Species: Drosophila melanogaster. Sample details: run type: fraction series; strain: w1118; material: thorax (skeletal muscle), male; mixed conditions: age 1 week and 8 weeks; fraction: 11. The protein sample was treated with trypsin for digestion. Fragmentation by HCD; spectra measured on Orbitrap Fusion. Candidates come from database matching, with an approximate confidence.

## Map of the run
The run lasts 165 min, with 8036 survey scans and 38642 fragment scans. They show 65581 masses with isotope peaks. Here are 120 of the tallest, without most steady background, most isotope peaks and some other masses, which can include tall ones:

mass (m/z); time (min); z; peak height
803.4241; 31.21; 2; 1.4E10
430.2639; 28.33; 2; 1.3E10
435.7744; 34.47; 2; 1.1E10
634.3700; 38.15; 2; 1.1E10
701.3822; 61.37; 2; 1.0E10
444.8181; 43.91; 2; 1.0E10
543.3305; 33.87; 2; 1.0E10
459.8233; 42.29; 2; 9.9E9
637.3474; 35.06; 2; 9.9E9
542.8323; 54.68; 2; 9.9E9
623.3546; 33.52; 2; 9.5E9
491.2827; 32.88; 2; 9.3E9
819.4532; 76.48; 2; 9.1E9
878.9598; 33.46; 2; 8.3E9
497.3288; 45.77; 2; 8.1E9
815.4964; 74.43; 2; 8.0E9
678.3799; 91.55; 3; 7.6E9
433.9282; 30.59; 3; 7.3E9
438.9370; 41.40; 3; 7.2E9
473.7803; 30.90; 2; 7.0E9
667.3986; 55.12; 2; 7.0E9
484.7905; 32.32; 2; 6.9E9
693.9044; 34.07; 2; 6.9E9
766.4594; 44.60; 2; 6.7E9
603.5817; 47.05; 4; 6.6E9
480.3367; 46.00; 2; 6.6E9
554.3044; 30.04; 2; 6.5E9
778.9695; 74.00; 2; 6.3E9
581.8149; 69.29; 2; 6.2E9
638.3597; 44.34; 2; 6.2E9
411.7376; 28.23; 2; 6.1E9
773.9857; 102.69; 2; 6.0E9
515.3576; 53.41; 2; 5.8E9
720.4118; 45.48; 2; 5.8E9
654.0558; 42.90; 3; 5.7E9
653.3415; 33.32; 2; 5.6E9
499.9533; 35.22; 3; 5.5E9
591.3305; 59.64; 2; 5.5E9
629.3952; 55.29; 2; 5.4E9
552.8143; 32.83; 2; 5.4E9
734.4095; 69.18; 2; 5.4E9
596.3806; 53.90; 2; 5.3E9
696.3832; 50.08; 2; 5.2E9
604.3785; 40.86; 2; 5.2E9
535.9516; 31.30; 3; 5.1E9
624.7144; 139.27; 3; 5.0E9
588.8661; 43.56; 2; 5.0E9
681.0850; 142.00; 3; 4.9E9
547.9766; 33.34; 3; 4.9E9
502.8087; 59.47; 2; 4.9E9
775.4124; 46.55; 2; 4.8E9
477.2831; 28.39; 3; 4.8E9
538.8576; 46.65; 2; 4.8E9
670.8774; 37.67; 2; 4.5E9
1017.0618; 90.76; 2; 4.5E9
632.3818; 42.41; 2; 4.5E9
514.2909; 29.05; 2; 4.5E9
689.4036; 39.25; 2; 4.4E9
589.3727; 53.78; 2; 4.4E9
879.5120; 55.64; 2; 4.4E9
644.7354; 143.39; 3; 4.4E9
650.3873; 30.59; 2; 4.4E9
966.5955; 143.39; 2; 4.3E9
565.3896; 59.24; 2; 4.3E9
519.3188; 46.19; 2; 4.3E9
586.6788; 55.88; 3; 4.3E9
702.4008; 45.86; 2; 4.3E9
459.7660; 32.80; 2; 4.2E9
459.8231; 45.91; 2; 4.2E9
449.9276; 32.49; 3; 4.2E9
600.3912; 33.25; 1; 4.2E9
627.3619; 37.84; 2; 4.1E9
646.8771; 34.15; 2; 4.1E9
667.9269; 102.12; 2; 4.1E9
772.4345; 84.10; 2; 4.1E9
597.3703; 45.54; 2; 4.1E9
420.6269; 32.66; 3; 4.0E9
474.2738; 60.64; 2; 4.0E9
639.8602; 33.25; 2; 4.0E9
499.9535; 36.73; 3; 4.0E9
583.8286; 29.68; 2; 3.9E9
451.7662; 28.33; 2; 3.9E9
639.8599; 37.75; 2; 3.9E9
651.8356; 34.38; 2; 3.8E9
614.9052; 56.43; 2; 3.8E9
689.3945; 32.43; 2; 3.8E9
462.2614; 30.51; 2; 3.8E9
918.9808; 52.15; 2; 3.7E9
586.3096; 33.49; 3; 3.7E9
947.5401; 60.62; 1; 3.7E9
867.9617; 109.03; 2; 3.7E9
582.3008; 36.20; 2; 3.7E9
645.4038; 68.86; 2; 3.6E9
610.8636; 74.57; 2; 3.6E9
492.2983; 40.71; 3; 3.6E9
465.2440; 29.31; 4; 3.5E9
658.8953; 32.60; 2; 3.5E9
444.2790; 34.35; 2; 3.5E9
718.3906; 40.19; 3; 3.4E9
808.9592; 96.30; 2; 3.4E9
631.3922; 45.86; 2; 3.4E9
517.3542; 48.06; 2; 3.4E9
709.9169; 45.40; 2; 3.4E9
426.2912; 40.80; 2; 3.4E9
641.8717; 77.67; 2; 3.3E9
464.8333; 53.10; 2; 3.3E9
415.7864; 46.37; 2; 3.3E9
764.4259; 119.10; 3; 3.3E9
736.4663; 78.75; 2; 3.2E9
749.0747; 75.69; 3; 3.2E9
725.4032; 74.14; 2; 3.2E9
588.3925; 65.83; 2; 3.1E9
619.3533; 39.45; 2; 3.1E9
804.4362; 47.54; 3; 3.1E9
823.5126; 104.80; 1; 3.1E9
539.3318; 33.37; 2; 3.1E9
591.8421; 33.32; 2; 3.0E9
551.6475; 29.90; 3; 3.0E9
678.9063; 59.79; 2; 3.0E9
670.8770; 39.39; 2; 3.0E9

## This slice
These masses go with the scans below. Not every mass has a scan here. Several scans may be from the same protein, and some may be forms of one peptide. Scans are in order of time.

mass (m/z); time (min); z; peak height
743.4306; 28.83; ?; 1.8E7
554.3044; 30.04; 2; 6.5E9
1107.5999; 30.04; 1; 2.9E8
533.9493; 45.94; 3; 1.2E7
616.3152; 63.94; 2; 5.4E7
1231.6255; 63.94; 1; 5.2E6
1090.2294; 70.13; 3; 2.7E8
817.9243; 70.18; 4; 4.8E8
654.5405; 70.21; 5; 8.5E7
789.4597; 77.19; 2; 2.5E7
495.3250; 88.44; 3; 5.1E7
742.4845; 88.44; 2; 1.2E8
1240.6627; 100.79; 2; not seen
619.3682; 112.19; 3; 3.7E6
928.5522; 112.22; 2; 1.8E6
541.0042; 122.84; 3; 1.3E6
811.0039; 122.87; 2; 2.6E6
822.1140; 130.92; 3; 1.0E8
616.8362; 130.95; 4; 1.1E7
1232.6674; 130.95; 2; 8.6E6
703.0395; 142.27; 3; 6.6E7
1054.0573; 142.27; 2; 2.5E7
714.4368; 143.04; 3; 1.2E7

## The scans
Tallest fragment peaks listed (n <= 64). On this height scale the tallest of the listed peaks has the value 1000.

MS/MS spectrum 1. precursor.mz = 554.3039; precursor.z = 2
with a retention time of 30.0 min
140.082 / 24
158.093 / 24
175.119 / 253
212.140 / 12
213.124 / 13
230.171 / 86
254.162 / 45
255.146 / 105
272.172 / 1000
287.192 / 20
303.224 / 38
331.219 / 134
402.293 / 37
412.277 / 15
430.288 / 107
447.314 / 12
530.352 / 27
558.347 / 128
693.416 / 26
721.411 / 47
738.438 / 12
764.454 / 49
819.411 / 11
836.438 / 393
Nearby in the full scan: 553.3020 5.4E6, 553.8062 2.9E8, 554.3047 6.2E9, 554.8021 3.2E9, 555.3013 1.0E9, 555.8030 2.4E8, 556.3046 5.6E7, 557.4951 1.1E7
Sequence: [+229.1629]-TVQYDPR, 99%
Fragment ions:
- y1-NH3+, 158.09
- y1+, 175.12
- cleaved tag, 230.17
- y2-H2O+, 254.16
- y2-NH3+, 255.15
- y2+, 272.17
- a1+, 303.22
- b1+, 331.22
- a2+, 402.29
- b2-H2O+, 412.28
- b2+, 430.29
- a3+, 530.35
- b3+, 558.35
- a4+, 693.42
- b4+, 721.41
- b5-NH3+, 819.41
- b5+, 836.44

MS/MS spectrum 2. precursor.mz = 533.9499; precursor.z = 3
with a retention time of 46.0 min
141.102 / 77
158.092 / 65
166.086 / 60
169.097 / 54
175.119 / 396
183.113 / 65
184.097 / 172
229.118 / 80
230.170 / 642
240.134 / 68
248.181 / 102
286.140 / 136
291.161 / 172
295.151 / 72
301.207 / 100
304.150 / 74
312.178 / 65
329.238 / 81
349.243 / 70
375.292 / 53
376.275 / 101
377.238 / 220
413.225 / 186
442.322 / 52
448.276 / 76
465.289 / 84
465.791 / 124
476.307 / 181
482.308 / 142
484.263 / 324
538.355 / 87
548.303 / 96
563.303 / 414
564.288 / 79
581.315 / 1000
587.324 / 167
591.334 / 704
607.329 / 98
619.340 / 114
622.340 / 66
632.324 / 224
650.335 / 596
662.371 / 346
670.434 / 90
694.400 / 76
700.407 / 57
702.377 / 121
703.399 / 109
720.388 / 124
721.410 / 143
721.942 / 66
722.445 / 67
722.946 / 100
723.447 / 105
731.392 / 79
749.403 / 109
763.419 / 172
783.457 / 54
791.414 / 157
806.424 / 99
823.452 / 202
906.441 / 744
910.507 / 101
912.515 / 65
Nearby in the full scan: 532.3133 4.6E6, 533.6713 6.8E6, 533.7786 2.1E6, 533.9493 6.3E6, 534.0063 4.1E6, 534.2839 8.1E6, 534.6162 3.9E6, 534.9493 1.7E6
Sequence: [+229.1629]-FVDAEDLPATHR, 99%
Fragment ions:
- int. PA-CO, 141.10
- y1-NH3+, 158.09
- int. PA, 169.10
- y1+, 175.12
- int. DL, 229.12
- cleaved tag, 230.17
- int. VDA, 286.14
- y5++, 291.16
- y2-NH3+, 295.15
- y2+, 312.18
- a1+, 349.24
- b1+, 377.24
- y3+, 413.23
- b2+, 476.31
- y4+, 484.26
- y5-H2O+, 563.30
- y5-NH3+, 564.29
- y5+, 581.32
- b3+, 591.33
- b4+, 662.37
- y6+, 694.40
- a5+, 763.42
- b5+, 791.41
- b6+, 906.44

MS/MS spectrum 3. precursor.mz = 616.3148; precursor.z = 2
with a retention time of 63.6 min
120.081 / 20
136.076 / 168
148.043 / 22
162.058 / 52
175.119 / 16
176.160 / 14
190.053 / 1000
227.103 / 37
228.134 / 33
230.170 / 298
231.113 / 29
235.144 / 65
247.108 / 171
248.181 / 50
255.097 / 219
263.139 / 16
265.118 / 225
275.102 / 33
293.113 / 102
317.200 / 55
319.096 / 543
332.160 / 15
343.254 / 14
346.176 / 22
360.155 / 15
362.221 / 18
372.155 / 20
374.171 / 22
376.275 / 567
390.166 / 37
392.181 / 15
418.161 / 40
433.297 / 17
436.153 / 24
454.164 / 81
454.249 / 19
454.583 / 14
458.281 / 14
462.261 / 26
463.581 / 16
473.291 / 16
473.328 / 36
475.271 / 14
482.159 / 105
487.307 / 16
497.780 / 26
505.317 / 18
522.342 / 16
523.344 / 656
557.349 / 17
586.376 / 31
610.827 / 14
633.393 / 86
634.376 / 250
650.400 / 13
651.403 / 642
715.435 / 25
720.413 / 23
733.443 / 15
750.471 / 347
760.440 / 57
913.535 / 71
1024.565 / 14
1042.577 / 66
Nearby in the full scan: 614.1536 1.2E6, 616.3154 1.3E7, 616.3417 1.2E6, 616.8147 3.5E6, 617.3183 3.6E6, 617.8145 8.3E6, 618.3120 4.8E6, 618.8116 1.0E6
Sequence: [+42.0106]-M[+15.9949]EYVQFK[+229.1629], 99%
Fragment ions:
- immonium F, 120.08
- immonium Y, 136.08
- a1+, 162.06
- b1+, 190.05
- int. VQ, 228.13
- cleaved tag, 230.17
- int. YV-CO, 235.14
- b2-CH4SO+, 255.10
- int. YV, 263.14
- int. EY-CO, 265.12
- int. EY-H2O, 275.10
- int. EY, 293.11
- b2+, 319.10
- int. EYV-H2O, 374.17
- y1+, 376.28
- int. EYV, 392.18
- b3-CH4SO+, 418.16
- a3+, 454.16
- b3+, 482.16
- y2+, 523.34
- y3-H2O+, 633.39
- y3-NH3+, 634.38
- y3+, 651.40
- y4-NH3+, 733.44
- y4+, 750.47
- y5+, 913.54
- y6-H2O+, 1024.57
- y6+, 1042.58

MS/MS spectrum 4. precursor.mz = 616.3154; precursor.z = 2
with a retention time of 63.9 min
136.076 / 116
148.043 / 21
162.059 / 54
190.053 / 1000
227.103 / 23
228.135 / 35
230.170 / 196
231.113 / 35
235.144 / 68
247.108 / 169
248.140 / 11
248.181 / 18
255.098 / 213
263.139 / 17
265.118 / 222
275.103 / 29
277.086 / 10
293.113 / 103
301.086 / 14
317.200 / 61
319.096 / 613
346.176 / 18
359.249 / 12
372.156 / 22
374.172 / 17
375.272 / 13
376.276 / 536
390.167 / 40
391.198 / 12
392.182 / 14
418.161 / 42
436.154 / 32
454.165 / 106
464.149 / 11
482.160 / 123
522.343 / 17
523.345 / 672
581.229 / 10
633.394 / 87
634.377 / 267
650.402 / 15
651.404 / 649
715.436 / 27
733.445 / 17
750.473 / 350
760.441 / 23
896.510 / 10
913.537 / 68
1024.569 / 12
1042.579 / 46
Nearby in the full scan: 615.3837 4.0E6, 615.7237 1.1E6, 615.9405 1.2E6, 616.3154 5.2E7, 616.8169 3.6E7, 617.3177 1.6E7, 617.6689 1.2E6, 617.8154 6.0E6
The same precursor as scan 3 and at about the same time. The peaks in common include scan 3's b2+, b3+, y1+, y2+, y3+, y4+, y5+ and y6+.
Sequence: [+42.0106]-M[+15.9949]EYVQFK[+229.1629], 99%
Fragment ions:
- immonium Y, 136.08
- a1+, 162.06
- b1+, 190.05
- int. VQ, 228.14
- cleaved tag, 230.17
- int. YV-CO, 235.14
- b2-CH4SO+, 255.10
- int. YV, 263.14
- int. EY-CO, 265.12
- int. EY-H2O, 275.10
- int. EY, 293.11
- b2-H2O+, 301.09
- b2+, 319.10
- y1-NH3+, 359.25
- int. EYV-H2O, 374.17
- y1+, 376.28
- int. YVQ, 391.20
- int. EYV, 392.18
- b3-CH4SO+, 418.16
- a3+, 454.17
- b3-H2O+, 464.15
- b3+, 482.16
- y2+, 523.35
- b4+, 581.23
- y3-H2O+, 633.39
- y3-NH3+, 634.38
- y3+, 651.40
- y4-NH3+, 733.45
- y4+, 750.47
- y5-NH3+, 896.51
- y5+, 913.54
- y6-H2O+, 1024.57
- y6+, 1042.58

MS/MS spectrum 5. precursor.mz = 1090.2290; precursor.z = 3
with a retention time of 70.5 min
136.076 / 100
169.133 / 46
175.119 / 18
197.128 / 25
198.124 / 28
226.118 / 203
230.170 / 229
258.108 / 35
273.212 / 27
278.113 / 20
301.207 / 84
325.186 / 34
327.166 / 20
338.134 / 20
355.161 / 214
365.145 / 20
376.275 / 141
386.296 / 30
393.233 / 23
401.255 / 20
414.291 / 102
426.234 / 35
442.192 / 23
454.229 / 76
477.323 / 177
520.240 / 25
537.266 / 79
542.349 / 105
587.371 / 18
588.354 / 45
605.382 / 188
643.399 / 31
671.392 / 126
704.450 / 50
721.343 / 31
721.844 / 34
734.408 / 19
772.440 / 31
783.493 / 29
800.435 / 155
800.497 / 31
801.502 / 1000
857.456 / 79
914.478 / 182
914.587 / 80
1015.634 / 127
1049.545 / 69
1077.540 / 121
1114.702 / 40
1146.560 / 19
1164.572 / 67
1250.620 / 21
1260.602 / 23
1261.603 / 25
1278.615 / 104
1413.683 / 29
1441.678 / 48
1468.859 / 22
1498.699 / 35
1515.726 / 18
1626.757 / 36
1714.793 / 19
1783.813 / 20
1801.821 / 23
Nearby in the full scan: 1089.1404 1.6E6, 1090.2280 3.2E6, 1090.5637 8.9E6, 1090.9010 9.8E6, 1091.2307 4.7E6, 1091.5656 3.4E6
Sequence: [+229.1629]-AIQEEGGYSNYGQSSPQEVTIPVQTK[+229.1629], 99%
Fragment ions:
- immonium Y, 136.08
- int. PV-CO, 169.13
- int. PV, 197.13
- int. PQ-CO, 198.12
- int. PQ, 226.12
- cleaved tag, 230.17
- int. QE, 258.11
- a1+, 273.21
- int. NY, 278.11
- b1+, 301.21
- int. PVQ, 325.19
- int. PQE, 355.16
- int. YSN, 365.15
- y1+, 376.28
- a2+, 386.30
- y5++, 401.26
- b2+, 414.29
- int. PVQT, 426.23
- int. SPQE, 442.19
- int. PQEV, 454.23
- y2+, 477.32
- b3+, 542.35
- y3-H2O+, 587.37
- y3-NH3+, 588.35
- y3+, 605.38
- a4+, 643.40
- b4+, 671.39
- y4+, 704.45
- a5+, 772.44
- y5-H2O+, 783.49
- b5+, 800.44
- y5+, 801.50
- b6+, 857.46
- b7+, 914.48
- y6+, 914.59
- y7+, 1015.63
- a8+, 1049.55
- b8+, 1077.54
- y8+, 1114.70
- b9-H2O+, 1146.56
- b9+, 1164.57
- a10+, 1250.62
- b10-H2O+, 1260.60
- b10-H2O+ 13C, 1261.60
- b10+, 1278.62
- a11+, 1413.68
- b11+, 1441.68
- y11+, 1468.86
- b12+, 1498.70
- b13+, 1626.76

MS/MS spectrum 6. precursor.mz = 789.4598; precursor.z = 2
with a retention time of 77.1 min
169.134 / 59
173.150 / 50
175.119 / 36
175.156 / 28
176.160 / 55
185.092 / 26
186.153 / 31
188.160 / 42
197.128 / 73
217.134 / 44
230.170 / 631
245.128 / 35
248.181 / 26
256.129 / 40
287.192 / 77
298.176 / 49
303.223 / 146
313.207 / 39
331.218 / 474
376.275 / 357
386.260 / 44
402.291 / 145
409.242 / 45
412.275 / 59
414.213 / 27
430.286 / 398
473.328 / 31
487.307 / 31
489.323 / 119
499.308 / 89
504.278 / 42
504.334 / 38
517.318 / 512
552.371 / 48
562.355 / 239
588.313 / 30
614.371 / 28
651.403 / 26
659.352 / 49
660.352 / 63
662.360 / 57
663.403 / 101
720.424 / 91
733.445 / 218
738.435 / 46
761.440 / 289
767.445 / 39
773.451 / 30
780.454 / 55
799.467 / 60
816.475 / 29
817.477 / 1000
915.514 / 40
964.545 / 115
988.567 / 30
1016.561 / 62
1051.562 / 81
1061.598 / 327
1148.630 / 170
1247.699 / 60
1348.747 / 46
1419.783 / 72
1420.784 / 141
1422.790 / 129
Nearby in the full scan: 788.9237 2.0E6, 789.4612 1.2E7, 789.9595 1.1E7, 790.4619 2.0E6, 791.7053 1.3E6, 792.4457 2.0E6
Sequence: [+229.1629]-TVSPFPGTWK[+229.1629], 99%
Fragment ions:
- int. SP, 185.09
- int. PF-CO, 217.13
- cleaved tag, 230.17
- int. PF, 245.13
- int. PGT, 256.13
- a1+, 303.22
- b1+, 331.22
- y1+, 376.28
- a2+, 402.29
- y5++, 409.24
- b2-H2O+, 412.28
- b2+, 430.29
- a3+, 489.32
- b3-H2O+, 499.31
- b3+, 517.32
- y2+, 562.36
- b4+, 614.37
- y3+, 663.40
- y4+, 720.42
- a5+, 733.45
- b5+, 761.44
- precursor-H2O++, 780.45
- y5-H2O+, 799.47
- y5+, 817.48
- b7+, 915.51
- y6+, 964.55
- a8+, 988.57
- b8+, 1016.56
- y7+, 1061.60
- y8+, 1148.63
- y9+, 1247.70

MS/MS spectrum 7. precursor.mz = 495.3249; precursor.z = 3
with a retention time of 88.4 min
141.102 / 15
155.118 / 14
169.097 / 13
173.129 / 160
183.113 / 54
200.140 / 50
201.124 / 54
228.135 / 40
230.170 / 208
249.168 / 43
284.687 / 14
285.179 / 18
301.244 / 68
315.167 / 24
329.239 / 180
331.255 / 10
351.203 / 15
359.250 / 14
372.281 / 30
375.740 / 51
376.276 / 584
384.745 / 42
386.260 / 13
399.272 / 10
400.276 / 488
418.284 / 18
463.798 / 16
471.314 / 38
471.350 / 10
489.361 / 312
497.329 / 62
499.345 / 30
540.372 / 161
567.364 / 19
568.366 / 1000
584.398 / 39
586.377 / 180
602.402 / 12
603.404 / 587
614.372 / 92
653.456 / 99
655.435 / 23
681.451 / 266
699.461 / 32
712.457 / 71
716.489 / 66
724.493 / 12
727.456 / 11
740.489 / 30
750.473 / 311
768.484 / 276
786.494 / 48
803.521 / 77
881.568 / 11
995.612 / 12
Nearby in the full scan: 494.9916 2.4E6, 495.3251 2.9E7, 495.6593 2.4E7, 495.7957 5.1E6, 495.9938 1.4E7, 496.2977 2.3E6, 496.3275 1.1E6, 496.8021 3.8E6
Sequence: [+229.1629]-VAPAISINLK[+229.1629], 99%
Fragment ions:
- int. AP-CO, 141.10
- int. AP, 169.10
- int. IS-CO, 173.13
- int. IS-H2O, 183.11
- int. IN-CO, 200.14
- int. IS, 201.12
- int. IN, 228.14
- cleaved tag, 230.17
- a1+, 301.24
- int. SIN, 315.17
- b1+, 329.24
- y1-NH3+, 359.25
- a2+, 372.28
- y1+, 376.28
- b2+, 400.28
- y2-H2O+, 471.35
- y2+, 489.36
- b3+, 497.33
- a4+, 540.37
- b4+, 568.37
- y3-NH3+, 586.38
- y3+, 603.40
- a5+, 653.46
- b5+, 681.45
- y4-NH3+, 699.46
- y4+, 716.49
- a6+, 740.49
- b6-H2O+, 750.47
- b6+, 768.48
- y5-NH3+, 786.49
- y5+, 803.52
- b7+, 881.57
- b8+, 995.61

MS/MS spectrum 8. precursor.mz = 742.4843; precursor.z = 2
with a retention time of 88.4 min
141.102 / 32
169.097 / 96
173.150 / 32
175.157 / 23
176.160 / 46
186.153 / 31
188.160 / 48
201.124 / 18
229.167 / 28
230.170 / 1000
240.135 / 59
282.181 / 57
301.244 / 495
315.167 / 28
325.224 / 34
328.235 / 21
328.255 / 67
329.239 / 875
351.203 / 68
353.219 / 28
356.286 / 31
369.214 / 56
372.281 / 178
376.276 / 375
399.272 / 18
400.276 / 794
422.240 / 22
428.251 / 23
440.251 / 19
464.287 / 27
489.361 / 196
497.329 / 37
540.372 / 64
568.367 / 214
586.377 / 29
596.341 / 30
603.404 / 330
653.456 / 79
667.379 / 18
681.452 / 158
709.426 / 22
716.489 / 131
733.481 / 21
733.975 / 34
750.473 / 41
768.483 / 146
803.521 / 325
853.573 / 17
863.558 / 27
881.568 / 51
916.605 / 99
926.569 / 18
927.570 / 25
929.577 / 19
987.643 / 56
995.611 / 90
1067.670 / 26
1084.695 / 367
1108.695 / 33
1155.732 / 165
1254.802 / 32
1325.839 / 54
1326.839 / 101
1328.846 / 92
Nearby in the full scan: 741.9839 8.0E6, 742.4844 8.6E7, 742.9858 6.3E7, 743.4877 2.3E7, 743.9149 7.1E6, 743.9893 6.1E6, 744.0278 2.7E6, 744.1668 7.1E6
The same neutral mass as scan 7, in a different charge state and at about the same time. Recurring here: scan 7's b6+, b7+, b8+, y1+, y2+, y3+, y4+ and y5+.
Sequence: [+229.1629]-VAPAISINLK[+229.1629], 99%
Fragment ions:
- int. AP-CO, 141.10
- int. AP, 169.10
- int. IS, 201.12
- cleaved tag, 230.17
- int. APA, 240.14
- int. PAI, 282.18
- a1+, 301.24
- int. SIN, 315.17
- b1+, 329.24
- int. APAI, 353.22
- int. PAIS, 369.21
- a2+, 372.28
- y1+, 376.28
- b2+, 400.28
- int. ISIN, 428.25
- y2+, 489.36
- b3+, 497.33
- a4+, 540.37
- b4+, 568.37
- y3-NH3+, 586.38
- int. PAISIN, 596.34
- y3+, 603.40
- a5+, 653.46
- b5+, 681.45
- y4+, 716.49
- precursor-H2O++, 733.48
- precursor-NH3++, 733.98
- b6-H2O+, 750.47
- b6+, 768.48
- y5+, 803.52
- a7+, 853.57
- b7-H2O+, 863.56
- b7+, 881.57
- y6+, 916.61
- y7+, 987.64
- b8+, 995.61
- y8-NH3+, 1067.67
- y8+, 1084.70
- b9+, 1108.70
- y9+, 1155.73

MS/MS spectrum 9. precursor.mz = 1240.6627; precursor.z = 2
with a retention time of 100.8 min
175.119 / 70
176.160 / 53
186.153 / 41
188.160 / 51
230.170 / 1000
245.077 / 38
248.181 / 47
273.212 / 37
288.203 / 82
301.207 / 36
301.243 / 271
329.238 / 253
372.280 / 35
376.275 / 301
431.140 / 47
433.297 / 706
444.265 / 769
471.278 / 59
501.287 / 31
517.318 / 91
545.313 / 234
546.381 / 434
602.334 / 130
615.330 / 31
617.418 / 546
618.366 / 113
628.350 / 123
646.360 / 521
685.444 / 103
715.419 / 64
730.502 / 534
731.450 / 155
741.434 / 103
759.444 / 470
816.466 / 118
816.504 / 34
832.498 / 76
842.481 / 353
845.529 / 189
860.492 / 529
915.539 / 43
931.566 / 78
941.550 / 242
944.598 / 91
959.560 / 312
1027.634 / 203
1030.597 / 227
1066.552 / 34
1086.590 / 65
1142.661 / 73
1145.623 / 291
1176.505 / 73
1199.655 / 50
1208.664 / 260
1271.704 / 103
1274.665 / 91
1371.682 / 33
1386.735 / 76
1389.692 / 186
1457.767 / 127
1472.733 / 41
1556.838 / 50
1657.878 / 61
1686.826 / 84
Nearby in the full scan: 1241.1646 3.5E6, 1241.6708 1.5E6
Sequence: [+229.1629]-VDTTLTVADEDM[+15.9949]VDIALGK[+229.1629], 99%
Fragment ions:
- cleaved tag, 230.17
- int. DE, 245.08
- a1+, 301.24
- b1+, 329.24
- y1+, 376.28
- int. ADED, 431.14
- y2+, 433.30
- b2+, 444.27
- a3+, 517.32
- b3+, 545.31
- y3+, 546.38
- y4+, 617.42
- a4+, 618.37
- b4-H2O+, 628.35
- b4+, 646.36
- y5+, 730.50
- a5+, 731.45
- b5-H2O+, 741.43
- b5+, 759.44
- a6+, 832.50
- b6-H2O+, 842.48
- y6+, 845.53
- b6+, 860.49
- a7+, 931.57
- b7-H2O+, 941.55
- y7+, 944.60
- b7+, 959.56
- y8-CH4SO+, 1027.63
- b8+, 1030.60
- y9-CH4SO+, 1142.66
- b9+, 1145.62
- precursor-CH4SO++, 1208.66
- y10-CH4SO+, 1271.70
- b10+, 1274.67
- b11-H2O+, 1371.68
- y11-CH4SO+, 1386.74
- b11+, 1389.69
- y12-CH4SO+, 1457.77
- b12-CH4SO+, 1472.73
- y13-CH4SO+, 1556.84
- y14-CH4SO+, 1657.88
- b14-CH4SO+, 1686.83

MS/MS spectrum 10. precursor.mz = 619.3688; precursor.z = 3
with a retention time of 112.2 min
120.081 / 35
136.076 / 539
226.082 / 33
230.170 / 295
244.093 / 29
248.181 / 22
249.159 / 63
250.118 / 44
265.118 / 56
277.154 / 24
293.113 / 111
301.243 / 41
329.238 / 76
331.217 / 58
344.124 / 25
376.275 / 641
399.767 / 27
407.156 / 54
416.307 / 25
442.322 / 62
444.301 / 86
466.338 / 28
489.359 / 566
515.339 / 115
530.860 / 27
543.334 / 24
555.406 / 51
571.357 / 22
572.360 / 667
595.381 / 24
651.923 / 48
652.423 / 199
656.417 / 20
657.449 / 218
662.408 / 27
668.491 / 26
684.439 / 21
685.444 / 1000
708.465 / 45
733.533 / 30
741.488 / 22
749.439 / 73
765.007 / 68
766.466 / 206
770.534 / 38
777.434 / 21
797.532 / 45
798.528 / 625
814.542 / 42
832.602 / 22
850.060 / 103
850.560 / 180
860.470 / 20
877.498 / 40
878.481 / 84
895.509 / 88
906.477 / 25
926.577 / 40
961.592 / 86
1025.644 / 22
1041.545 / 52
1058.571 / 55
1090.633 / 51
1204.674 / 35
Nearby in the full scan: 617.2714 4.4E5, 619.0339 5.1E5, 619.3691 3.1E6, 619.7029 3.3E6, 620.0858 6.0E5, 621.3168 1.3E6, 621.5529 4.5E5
Sequence: [+229.1629]-TIAGIIYENYLK[+229.1629], 99%
Fragment ions:
- immonium Y, 136.08
- int. EN-H2O, 226.08
- cleaved tag, 230.17
- int. EN, 244.09
- int. IY-CO, 249.16
- int. YE-CO, 265.12
- int. IY, 277.15
- int. YE, 293.11
- b1+, 331.22
- y1+, 376.28
- int. YEN, 407.16
- a2+, 416.31
- b2+, 444.30
- y2+, 489.36
- b3+, 515.34
- b4+, 572.36
- y3+, 652.42
- a5+, 657.45
- b5+, 685.44
- y4-NH3+, 749.44
- y4+, 766.47
- a6+, 770.53
- b6+, 798.53
- y5-H2O+, 877.50
- y5-NH3+, 878.48
- y5+, 895.51
- b7+, 961.59
- y6-NH3+, 1041.55
- y6+, 1058.57
- b8+, 1090.63
- b9+, 1204.67

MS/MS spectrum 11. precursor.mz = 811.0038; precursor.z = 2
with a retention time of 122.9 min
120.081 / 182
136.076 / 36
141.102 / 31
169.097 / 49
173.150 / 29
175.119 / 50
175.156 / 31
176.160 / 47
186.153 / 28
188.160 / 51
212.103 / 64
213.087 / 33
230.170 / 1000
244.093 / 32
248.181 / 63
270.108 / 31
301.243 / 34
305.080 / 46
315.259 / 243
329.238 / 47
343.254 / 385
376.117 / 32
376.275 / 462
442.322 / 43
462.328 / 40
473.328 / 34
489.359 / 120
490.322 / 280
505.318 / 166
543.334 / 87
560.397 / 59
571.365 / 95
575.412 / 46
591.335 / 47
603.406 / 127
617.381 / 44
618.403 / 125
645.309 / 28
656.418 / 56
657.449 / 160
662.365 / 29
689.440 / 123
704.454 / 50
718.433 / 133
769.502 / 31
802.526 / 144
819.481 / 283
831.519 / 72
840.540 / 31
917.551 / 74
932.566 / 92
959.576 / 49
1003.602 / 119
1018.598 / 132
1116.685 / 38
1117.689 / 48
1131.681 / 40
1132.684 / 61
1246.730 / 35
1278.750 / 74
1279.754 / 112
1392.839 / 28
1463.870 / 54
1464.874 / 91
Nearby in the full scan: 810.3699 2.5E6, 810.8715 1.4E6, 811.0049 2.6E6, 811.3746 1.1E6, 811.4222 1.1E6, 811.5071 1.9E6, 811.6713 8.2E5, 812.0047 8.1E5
Sequence: [+229.1629]-IFITDLALEK[+229.1629], 99%
Fragment ions:
- immonium F, 120.08
- cleaved tag, 230.17
- a1+, 315.26
- b1+, 343.25
- y1+, 376.28
- a2+, 462.33
- b2+, 490.32
- y2+, 505.32
- a3+, 575.41
- b3+, 603.41
- y3+, 618.40
- y4+, 689.44
- b4+, 704.45
- y5+, 802.53
- b5+, 819.48
- y6+, 917.55
- b6+, 932.57
- b7+, 1003.60
- y7+, 1018.60
- b8+, 1116.69
- b8+ 13C, 1117.69
- y8+, 1131.68
- y9+, 1278.75
- y9+ 13C, 1279.75

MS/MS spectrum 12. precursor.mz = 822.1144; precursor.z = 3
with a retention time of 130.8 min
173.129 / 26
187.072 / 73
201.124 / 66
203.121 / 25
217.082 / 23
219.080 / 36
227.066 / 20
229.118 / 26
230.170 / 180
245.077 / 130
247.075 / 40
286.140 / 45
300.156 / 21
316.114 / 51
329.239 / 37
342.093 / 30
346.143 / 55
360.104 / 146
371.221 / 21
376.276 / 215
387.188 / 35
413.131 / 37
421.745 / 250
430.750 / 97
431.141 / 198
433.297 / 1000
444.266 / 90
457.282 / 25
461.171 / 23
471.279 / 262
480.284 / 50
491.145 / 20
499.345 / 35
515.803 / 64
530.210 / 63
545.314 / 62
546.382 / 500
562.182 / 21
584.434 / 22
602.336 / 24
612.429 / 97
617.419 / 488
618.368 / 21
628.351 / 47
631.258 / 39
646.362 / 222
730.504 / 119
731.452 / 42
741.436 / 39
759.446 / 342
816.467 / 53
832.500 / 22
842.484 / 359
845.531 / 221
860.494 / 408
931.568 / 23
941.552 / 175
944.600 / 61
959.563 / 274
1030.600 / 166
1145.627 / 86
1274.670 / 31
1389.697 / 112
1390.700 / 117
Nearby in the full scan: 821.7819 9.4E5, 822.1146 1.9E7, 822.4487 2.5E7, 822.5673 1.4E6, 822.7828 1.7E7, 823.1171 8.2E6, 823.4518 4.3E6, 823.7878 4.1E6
Against scan 9, the neutral mass is about 15.99 Da lighter. Recurring here: that scan's b11+, y1+, y2+, y3+, y4+, y5+, y6+ and y7+.
Sequence: [+229.1629]-VDTTLTVADEDMVDIALGK[+229.1629], 99%
Fragment ions:
- int. TV-CO, 173.13
- int. AD, 187.07
- int. TV, 201.12
- int. DT, 217.08
- int. DM-CO, 219.08
- int. DE-H2O, 227.07
- int. DI, 229.12
- cleaved tag, 230.17
- int. DE, 245.08
- int. DM, 247.08
- int. VAD, 286.14
- int. DIA, 300.16
- int. ADE, 316.11
- b1+, 329.24
- int. DED-H2O, 342.09
- int. DMV, 346.14
- int. DED, 360.10
- y1+, 376.28
- int. TVAD, 387.19
- int. ADED, 431.14
- y2+, 433.30
- b2+, 444.27
- int. DMVD, 461.17
- int. DEDM, 491.15
- b3+, 545.31
- y3+, 546.38
- y4+, 617.42
- a4+, 618.37
- b4-H2O+, 628.35
- b4+, 646.36
- y5+, 730.50
- a5+, 731.45
- b5-H2O+, 741.44
- b5+, 759.45
- a6+, 832.50
- b6-H2O+, 842.48
- y6+, 845.53
- b6+, 860.49
- a7+, 931.57
- b7-H2O+, 941.55
- y7+, 944.60
- b7+, 959.56
- b8+, 1030.60
- b9+, 1145.63
- b10+, 1274.67
- b11+, 1389.70
- b11+ 13C, 1390.70

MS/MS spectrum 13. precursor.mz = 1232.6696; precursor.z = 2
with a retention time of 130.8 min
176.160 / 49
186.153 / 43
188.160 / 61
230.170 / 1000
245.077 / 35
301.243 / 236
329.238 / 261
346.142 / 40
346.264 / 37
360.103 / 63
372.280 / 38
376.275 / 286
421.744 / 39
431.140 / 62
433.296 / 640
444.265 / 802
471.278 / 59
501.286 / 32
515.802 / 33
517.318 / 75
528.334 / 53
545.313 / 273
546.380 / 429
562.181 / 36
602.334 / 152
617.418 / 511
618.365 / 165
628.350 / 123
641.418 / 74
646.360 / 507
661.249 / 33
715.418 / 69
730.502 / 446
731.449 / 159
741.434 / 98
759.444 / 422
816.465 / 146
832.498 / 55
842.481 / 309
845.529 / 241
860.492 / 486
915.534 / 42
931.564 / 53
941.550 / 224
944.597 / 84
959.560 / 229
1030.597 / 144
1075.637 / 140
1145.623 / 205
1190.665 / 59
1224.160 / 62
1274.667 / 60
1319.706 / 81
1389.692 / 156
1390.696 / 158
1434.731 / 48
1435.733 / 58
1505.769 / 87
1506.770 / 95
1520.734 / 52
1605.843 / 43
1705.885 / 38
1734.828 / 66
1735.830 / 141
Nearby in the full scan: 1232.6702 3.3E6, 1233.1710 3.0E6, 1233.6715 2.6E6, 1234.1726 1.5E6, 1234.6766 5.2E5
The same neutral mass as scan 12, at another charge and at about the same time. Shared peaks include that scan's b11+, y1+, y2+, y3+, y4+, y5+, y6+ and y7+.
Sequence: [+229.1629]-VDTTLTVADEDMVDIALGK[+229.1629], 99%
Fragment ions:
- cleaved tag, 230.17
- int. DE, 245.08
- a1+, 301.24
- b1+, 329.24
- int. DMV, 346.14
- int. DED, 360.10
- y1+, 376.28
- int. ADED, 431.14
- y2+, 433.30
- b2+, 444.27
- a3+, 517.32
- b3+, 545.31
- y3+, 546.38
- y4+, 617.42
- a4+, 618.37
- b4-H2O+, 628.35
- b4+, 646.36
- y5+, 730.50
- a5+, 731.45
- b5-H2O+, 741.43
- b5+, 759.44
- a6+, 832.50
- b6-H2O+, 842.48
- y6+, 845.53
- b6+, 860.49
- a7+, 931.56
- b7-H2O+, 941.55
- y7+, 944.60
- b7+, 959.56
- b8+, 1030.60
- y8+, 1075.64
- b9+, 1145.62
- y9+, 1190.67
- precursor-NH3++, 1224.16
- b10+, 1274.67
- y10+, 1319.71
- b11+, 1389.69
- b11+ 13C, 1390.70
- y11+, 1434.73
- y11+ 13C, 1435.73
- y12+, 1505.77
- y12+ 13C, 1506.77
- b12+, 1520.73
- y14+, 1705.89
- b14+, 1734.83

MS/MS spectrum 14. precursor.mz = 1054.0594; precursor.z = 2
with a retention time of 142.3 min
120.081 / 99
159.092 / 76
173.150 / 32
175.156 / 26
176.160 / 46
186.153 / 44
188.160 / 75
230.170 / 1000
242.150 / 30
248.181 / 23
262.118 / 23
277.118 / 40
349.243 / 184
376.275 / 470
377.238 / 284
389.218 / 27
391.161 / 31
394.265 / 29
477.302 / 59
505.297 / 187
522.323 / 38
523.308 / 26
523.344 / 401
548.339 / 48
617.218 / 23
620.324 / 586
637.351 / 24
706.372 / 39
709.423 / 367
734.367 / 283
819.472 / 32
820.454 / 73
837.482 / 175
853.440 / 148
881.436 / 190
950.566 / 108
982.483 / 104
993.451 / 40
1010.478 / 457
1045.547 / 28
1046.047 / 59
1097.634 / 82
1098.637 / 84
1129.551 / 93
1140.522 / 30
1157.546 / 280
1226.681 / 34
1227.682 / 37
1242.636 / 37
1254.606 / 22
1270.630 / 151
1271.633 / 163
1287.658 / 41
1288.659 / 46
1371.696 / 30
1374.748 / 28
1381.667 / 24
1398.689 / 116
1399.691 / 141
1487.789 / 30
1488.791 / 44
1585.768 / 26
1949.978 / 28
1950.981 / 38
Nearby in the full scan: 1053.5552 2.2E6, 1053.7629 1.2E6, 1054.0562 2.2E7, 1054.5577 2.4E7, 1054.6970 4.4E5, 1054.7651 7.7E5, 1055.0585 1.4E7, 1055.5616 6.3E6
Sequence: [+229.1629]-FQDNFEFLQWFK[+229.1629], 99%
Fragment ions:
- immonium F, 120.08
- immonium W, 159.09
- cleaved tag, 230.17
- int. LQ, 242.15
- int. NF, 262.12
- int. FE, 277.12
- a1+, 349.24
- y1+, 376.28
- b1+, 377.24
- int. FLQ, 389.22
- int. NFE, 391.16
- a2+, 477.30
- b2+, 505.30
- y2+, 523.34
- b3+, 620.32
- a4+, 706.37
- y3+, 709.42
- b4+, 734.37
- y4-H2O+, 819.47
- y4-NH3+, 820.45
- y4+, 837.48
- a5+, 853.44
- b5+, 881.44
- y5+, 950.57
- a6+, 982.48
- b6-NH3+, 993.45
- b6+, 1010.48
- precursor-NH3++, 1045.55
- precursor-NH3++ 13C, 1046.05
- y6+, 1097.63
- y6+ 13C, 1098.64
- a7+, 1129.55
- b7-NH3+, 1140.52
- b7+, 1157.55
- y7+, 1226.68
- y7+ 13C, 1227.68
- a8+, 1242.64
- b8+, 1270.63
- b8+ 13C, 1271.63
- b9-NH3+, 1381.67
- b9+, 1398.69
- b9+ 13C, 1399.69
- y9+, 1487.79
- y9+ 13C, 1488.79

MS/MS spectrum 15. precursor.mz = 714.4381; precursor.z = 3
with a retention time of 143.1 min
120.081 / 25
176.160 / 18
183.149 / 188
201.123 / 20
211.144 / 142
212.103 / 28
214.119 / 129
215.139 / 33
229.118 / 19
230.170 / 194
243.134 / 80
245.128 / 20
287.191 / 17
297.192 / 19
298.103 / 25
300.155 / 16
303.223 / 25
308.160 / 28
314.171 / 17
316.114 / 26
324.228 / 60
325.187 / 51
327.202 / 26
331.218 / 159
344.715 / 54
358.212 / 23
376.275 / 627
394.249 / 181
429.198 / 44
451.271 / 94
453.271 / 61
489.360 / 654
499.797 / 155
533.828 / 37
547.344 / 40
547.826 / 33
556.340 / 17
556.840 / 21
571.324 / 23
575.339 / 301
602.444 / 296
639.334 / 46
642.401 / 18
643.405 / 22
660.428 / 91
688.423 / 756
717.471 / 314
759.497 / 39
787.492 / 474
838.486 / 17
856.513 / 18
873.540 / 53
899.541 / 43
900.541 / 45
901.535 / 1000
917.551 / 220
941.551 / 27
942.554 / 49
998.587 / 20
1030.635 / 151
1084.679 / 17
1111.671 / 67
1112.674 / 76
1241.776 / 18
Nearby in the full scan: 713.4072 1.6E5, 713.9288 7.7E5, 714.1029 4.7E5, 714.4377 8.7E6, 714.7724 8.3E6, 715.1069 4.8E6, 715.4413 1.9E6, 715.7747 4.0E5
Sequence: [+229.1629]-TPFLVNPLLEADILK[+229.1629], 99%
Fragment ions:
- immonium F, 120.08
- int. PL-CO, 183.15
- int. DI-CO, 201.12
- int. PL, 211.14
- int. NP, 212.10
- int. VN, 214.12
- int. LE-CO, 215.14
- int. DI, 229.12
- cleaved tag, 230.17
- int. LE, 243.13
- int. PF, 245.13
- int. EAD-H2O, 298.10
- int. ADI, 300.16
- a1+, 303.22
- int. LEA, 314.17
- int. EAD, 316.11
- int. PLL, 324.23
- int. NPL, 325.19
- int. LVN, 327.20
- b1+, 331.22
- int. PFL, 358.21
- y1+, 376.28
- int. LEAD, 429.20
- int. PLLE, 453.27
- y2+, 489.36
- a3+, 547.34
- int. PFLVN, 571.32
- b3+, 575.34
- y3+, 602.44
- int. PLLEAD, 639.33
- a4+, 660.43
- b4+, 688.42
- y4+, 717.47
- a5+, 759.50
- b5+, 787.49
- a6+, 873.54
- y6-H2O+, 899.54
- y6-H2O+ 13C, 900.54
- b6+, 901.54
- y6+, 917.55
- b7+, 998.59
- y7+, 1030.64
- b8+, 1111.67
- b8+ 13C, 1112.67

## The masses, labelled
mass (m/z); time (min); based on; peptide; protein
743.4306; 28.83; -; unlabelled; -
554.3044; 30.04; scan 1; [+229.1629]-TVQYDPR; Zasp66
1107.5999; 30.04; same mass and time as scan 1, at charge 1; [+229.1629]-TVQYDPR; Zasp66
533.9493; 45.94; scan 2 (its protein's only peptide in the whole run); [+229.1629]-FVDAEDLPATHR; mnb (rests on one peptide)
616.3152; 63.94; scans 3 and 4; [+42.0106]-M[+15.9949]EYVQFK[+229.1629]; Zasp66
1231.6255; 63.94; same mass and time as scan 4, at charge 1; [+42.0106]-M[+15.9949]EYVQFK[+229.1629]; Zasp66
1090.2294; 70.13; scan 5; [+229.1629]-AIQEEGGYSNYGQSSPQEVTIPVQTK[+229.1629]; Zasp66
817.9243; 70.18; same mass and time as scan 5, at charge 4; [+229.1629]-AIQEEGGYSNYGQSSPQEVTIPVQTK[+229.1629]; Zasp66
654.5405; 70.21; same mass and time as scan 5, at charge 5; [+229.1629]-AIQEEGGYSNYGQSSPQEVTIPVQTK[+229.1629]; Zasp66
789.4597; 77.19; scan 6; [+229.1629]-TVSPFPGTWK[+229.1629]; Fit2
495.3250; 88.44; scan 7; [+229.1629]-VAPAISINLK[+229.1629]; Fit2
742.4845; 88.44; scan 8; [+229.1629]-VAPAISINLK[+229.1629]; Fit2
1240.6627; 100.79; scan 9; [+229.1629]-VDTTLTVADEDM[+15.9949]VDIALGK[+229.1629]; GEO07753p1 (Q9VY92)
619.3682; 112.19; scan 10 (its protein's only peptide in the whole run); [+229.1629]-TIAGIIYENYLK[+229.1629]; sno (rests on one peptide)
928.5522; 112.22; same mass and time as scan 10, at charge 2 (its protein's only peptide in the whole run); [+229.1629]-TIAGIIYENYLK[+229.1629]; sno (rests on one peptide)
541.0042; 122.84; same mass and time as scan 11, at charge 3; [+229.1629]-IFITDLALEK[+229.1629]; Fit2
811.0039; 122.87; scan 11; [+229.1629]-IFITDLALEK[+229.1629]; Fit2
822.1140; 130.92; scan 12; [+229.1629]-VDTTLTVADEDMVDIALGK[+229.1629]; GEO07753p1 (Q9VY92)
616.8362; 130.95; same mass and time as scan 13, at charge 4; [+229.1629]-VDTTLTVADEDMVDIALGK[+229.1629]; GEO07753p1 (Q9VY92)
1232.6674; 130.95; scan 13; [+229.1629]-VDTTLTVADEDMVDIALGK[+229.1629]; GEO07753p1 (Q9VY92)
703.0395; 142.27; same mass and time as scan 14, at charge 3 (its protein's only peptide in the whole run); [+229.1629]-FQDNFEFLQWFK[+229.1629]; Eb1-RA (rests on one peptide)
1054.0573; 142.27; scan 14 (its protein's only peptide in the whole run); [+229.1629]-FQDNFEFLQWFK[+229.1629]; Eb1-RA (rests on one peptide)
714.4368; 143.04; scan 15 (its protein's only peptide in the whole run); [+229.1629]-TPFLVNPLLEADILK[+229.1629]; RH33950p (Q6NNV8) (rests on one peptide)

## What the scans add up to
- Scans 1, 3, 4 and 5: 3 peptides of HL08110p (Zasp66, Q9VSN2). These scans cover residues 1-7, 149-155 and 162-187 of its 239 residues.
- Scans 6, 7, 8 and 11: 3 peptides of Fermitin 2 (Fit2, Q9VVD2). These scans cover residues 13-22, 216-225 and 451-460 of its 715 residues.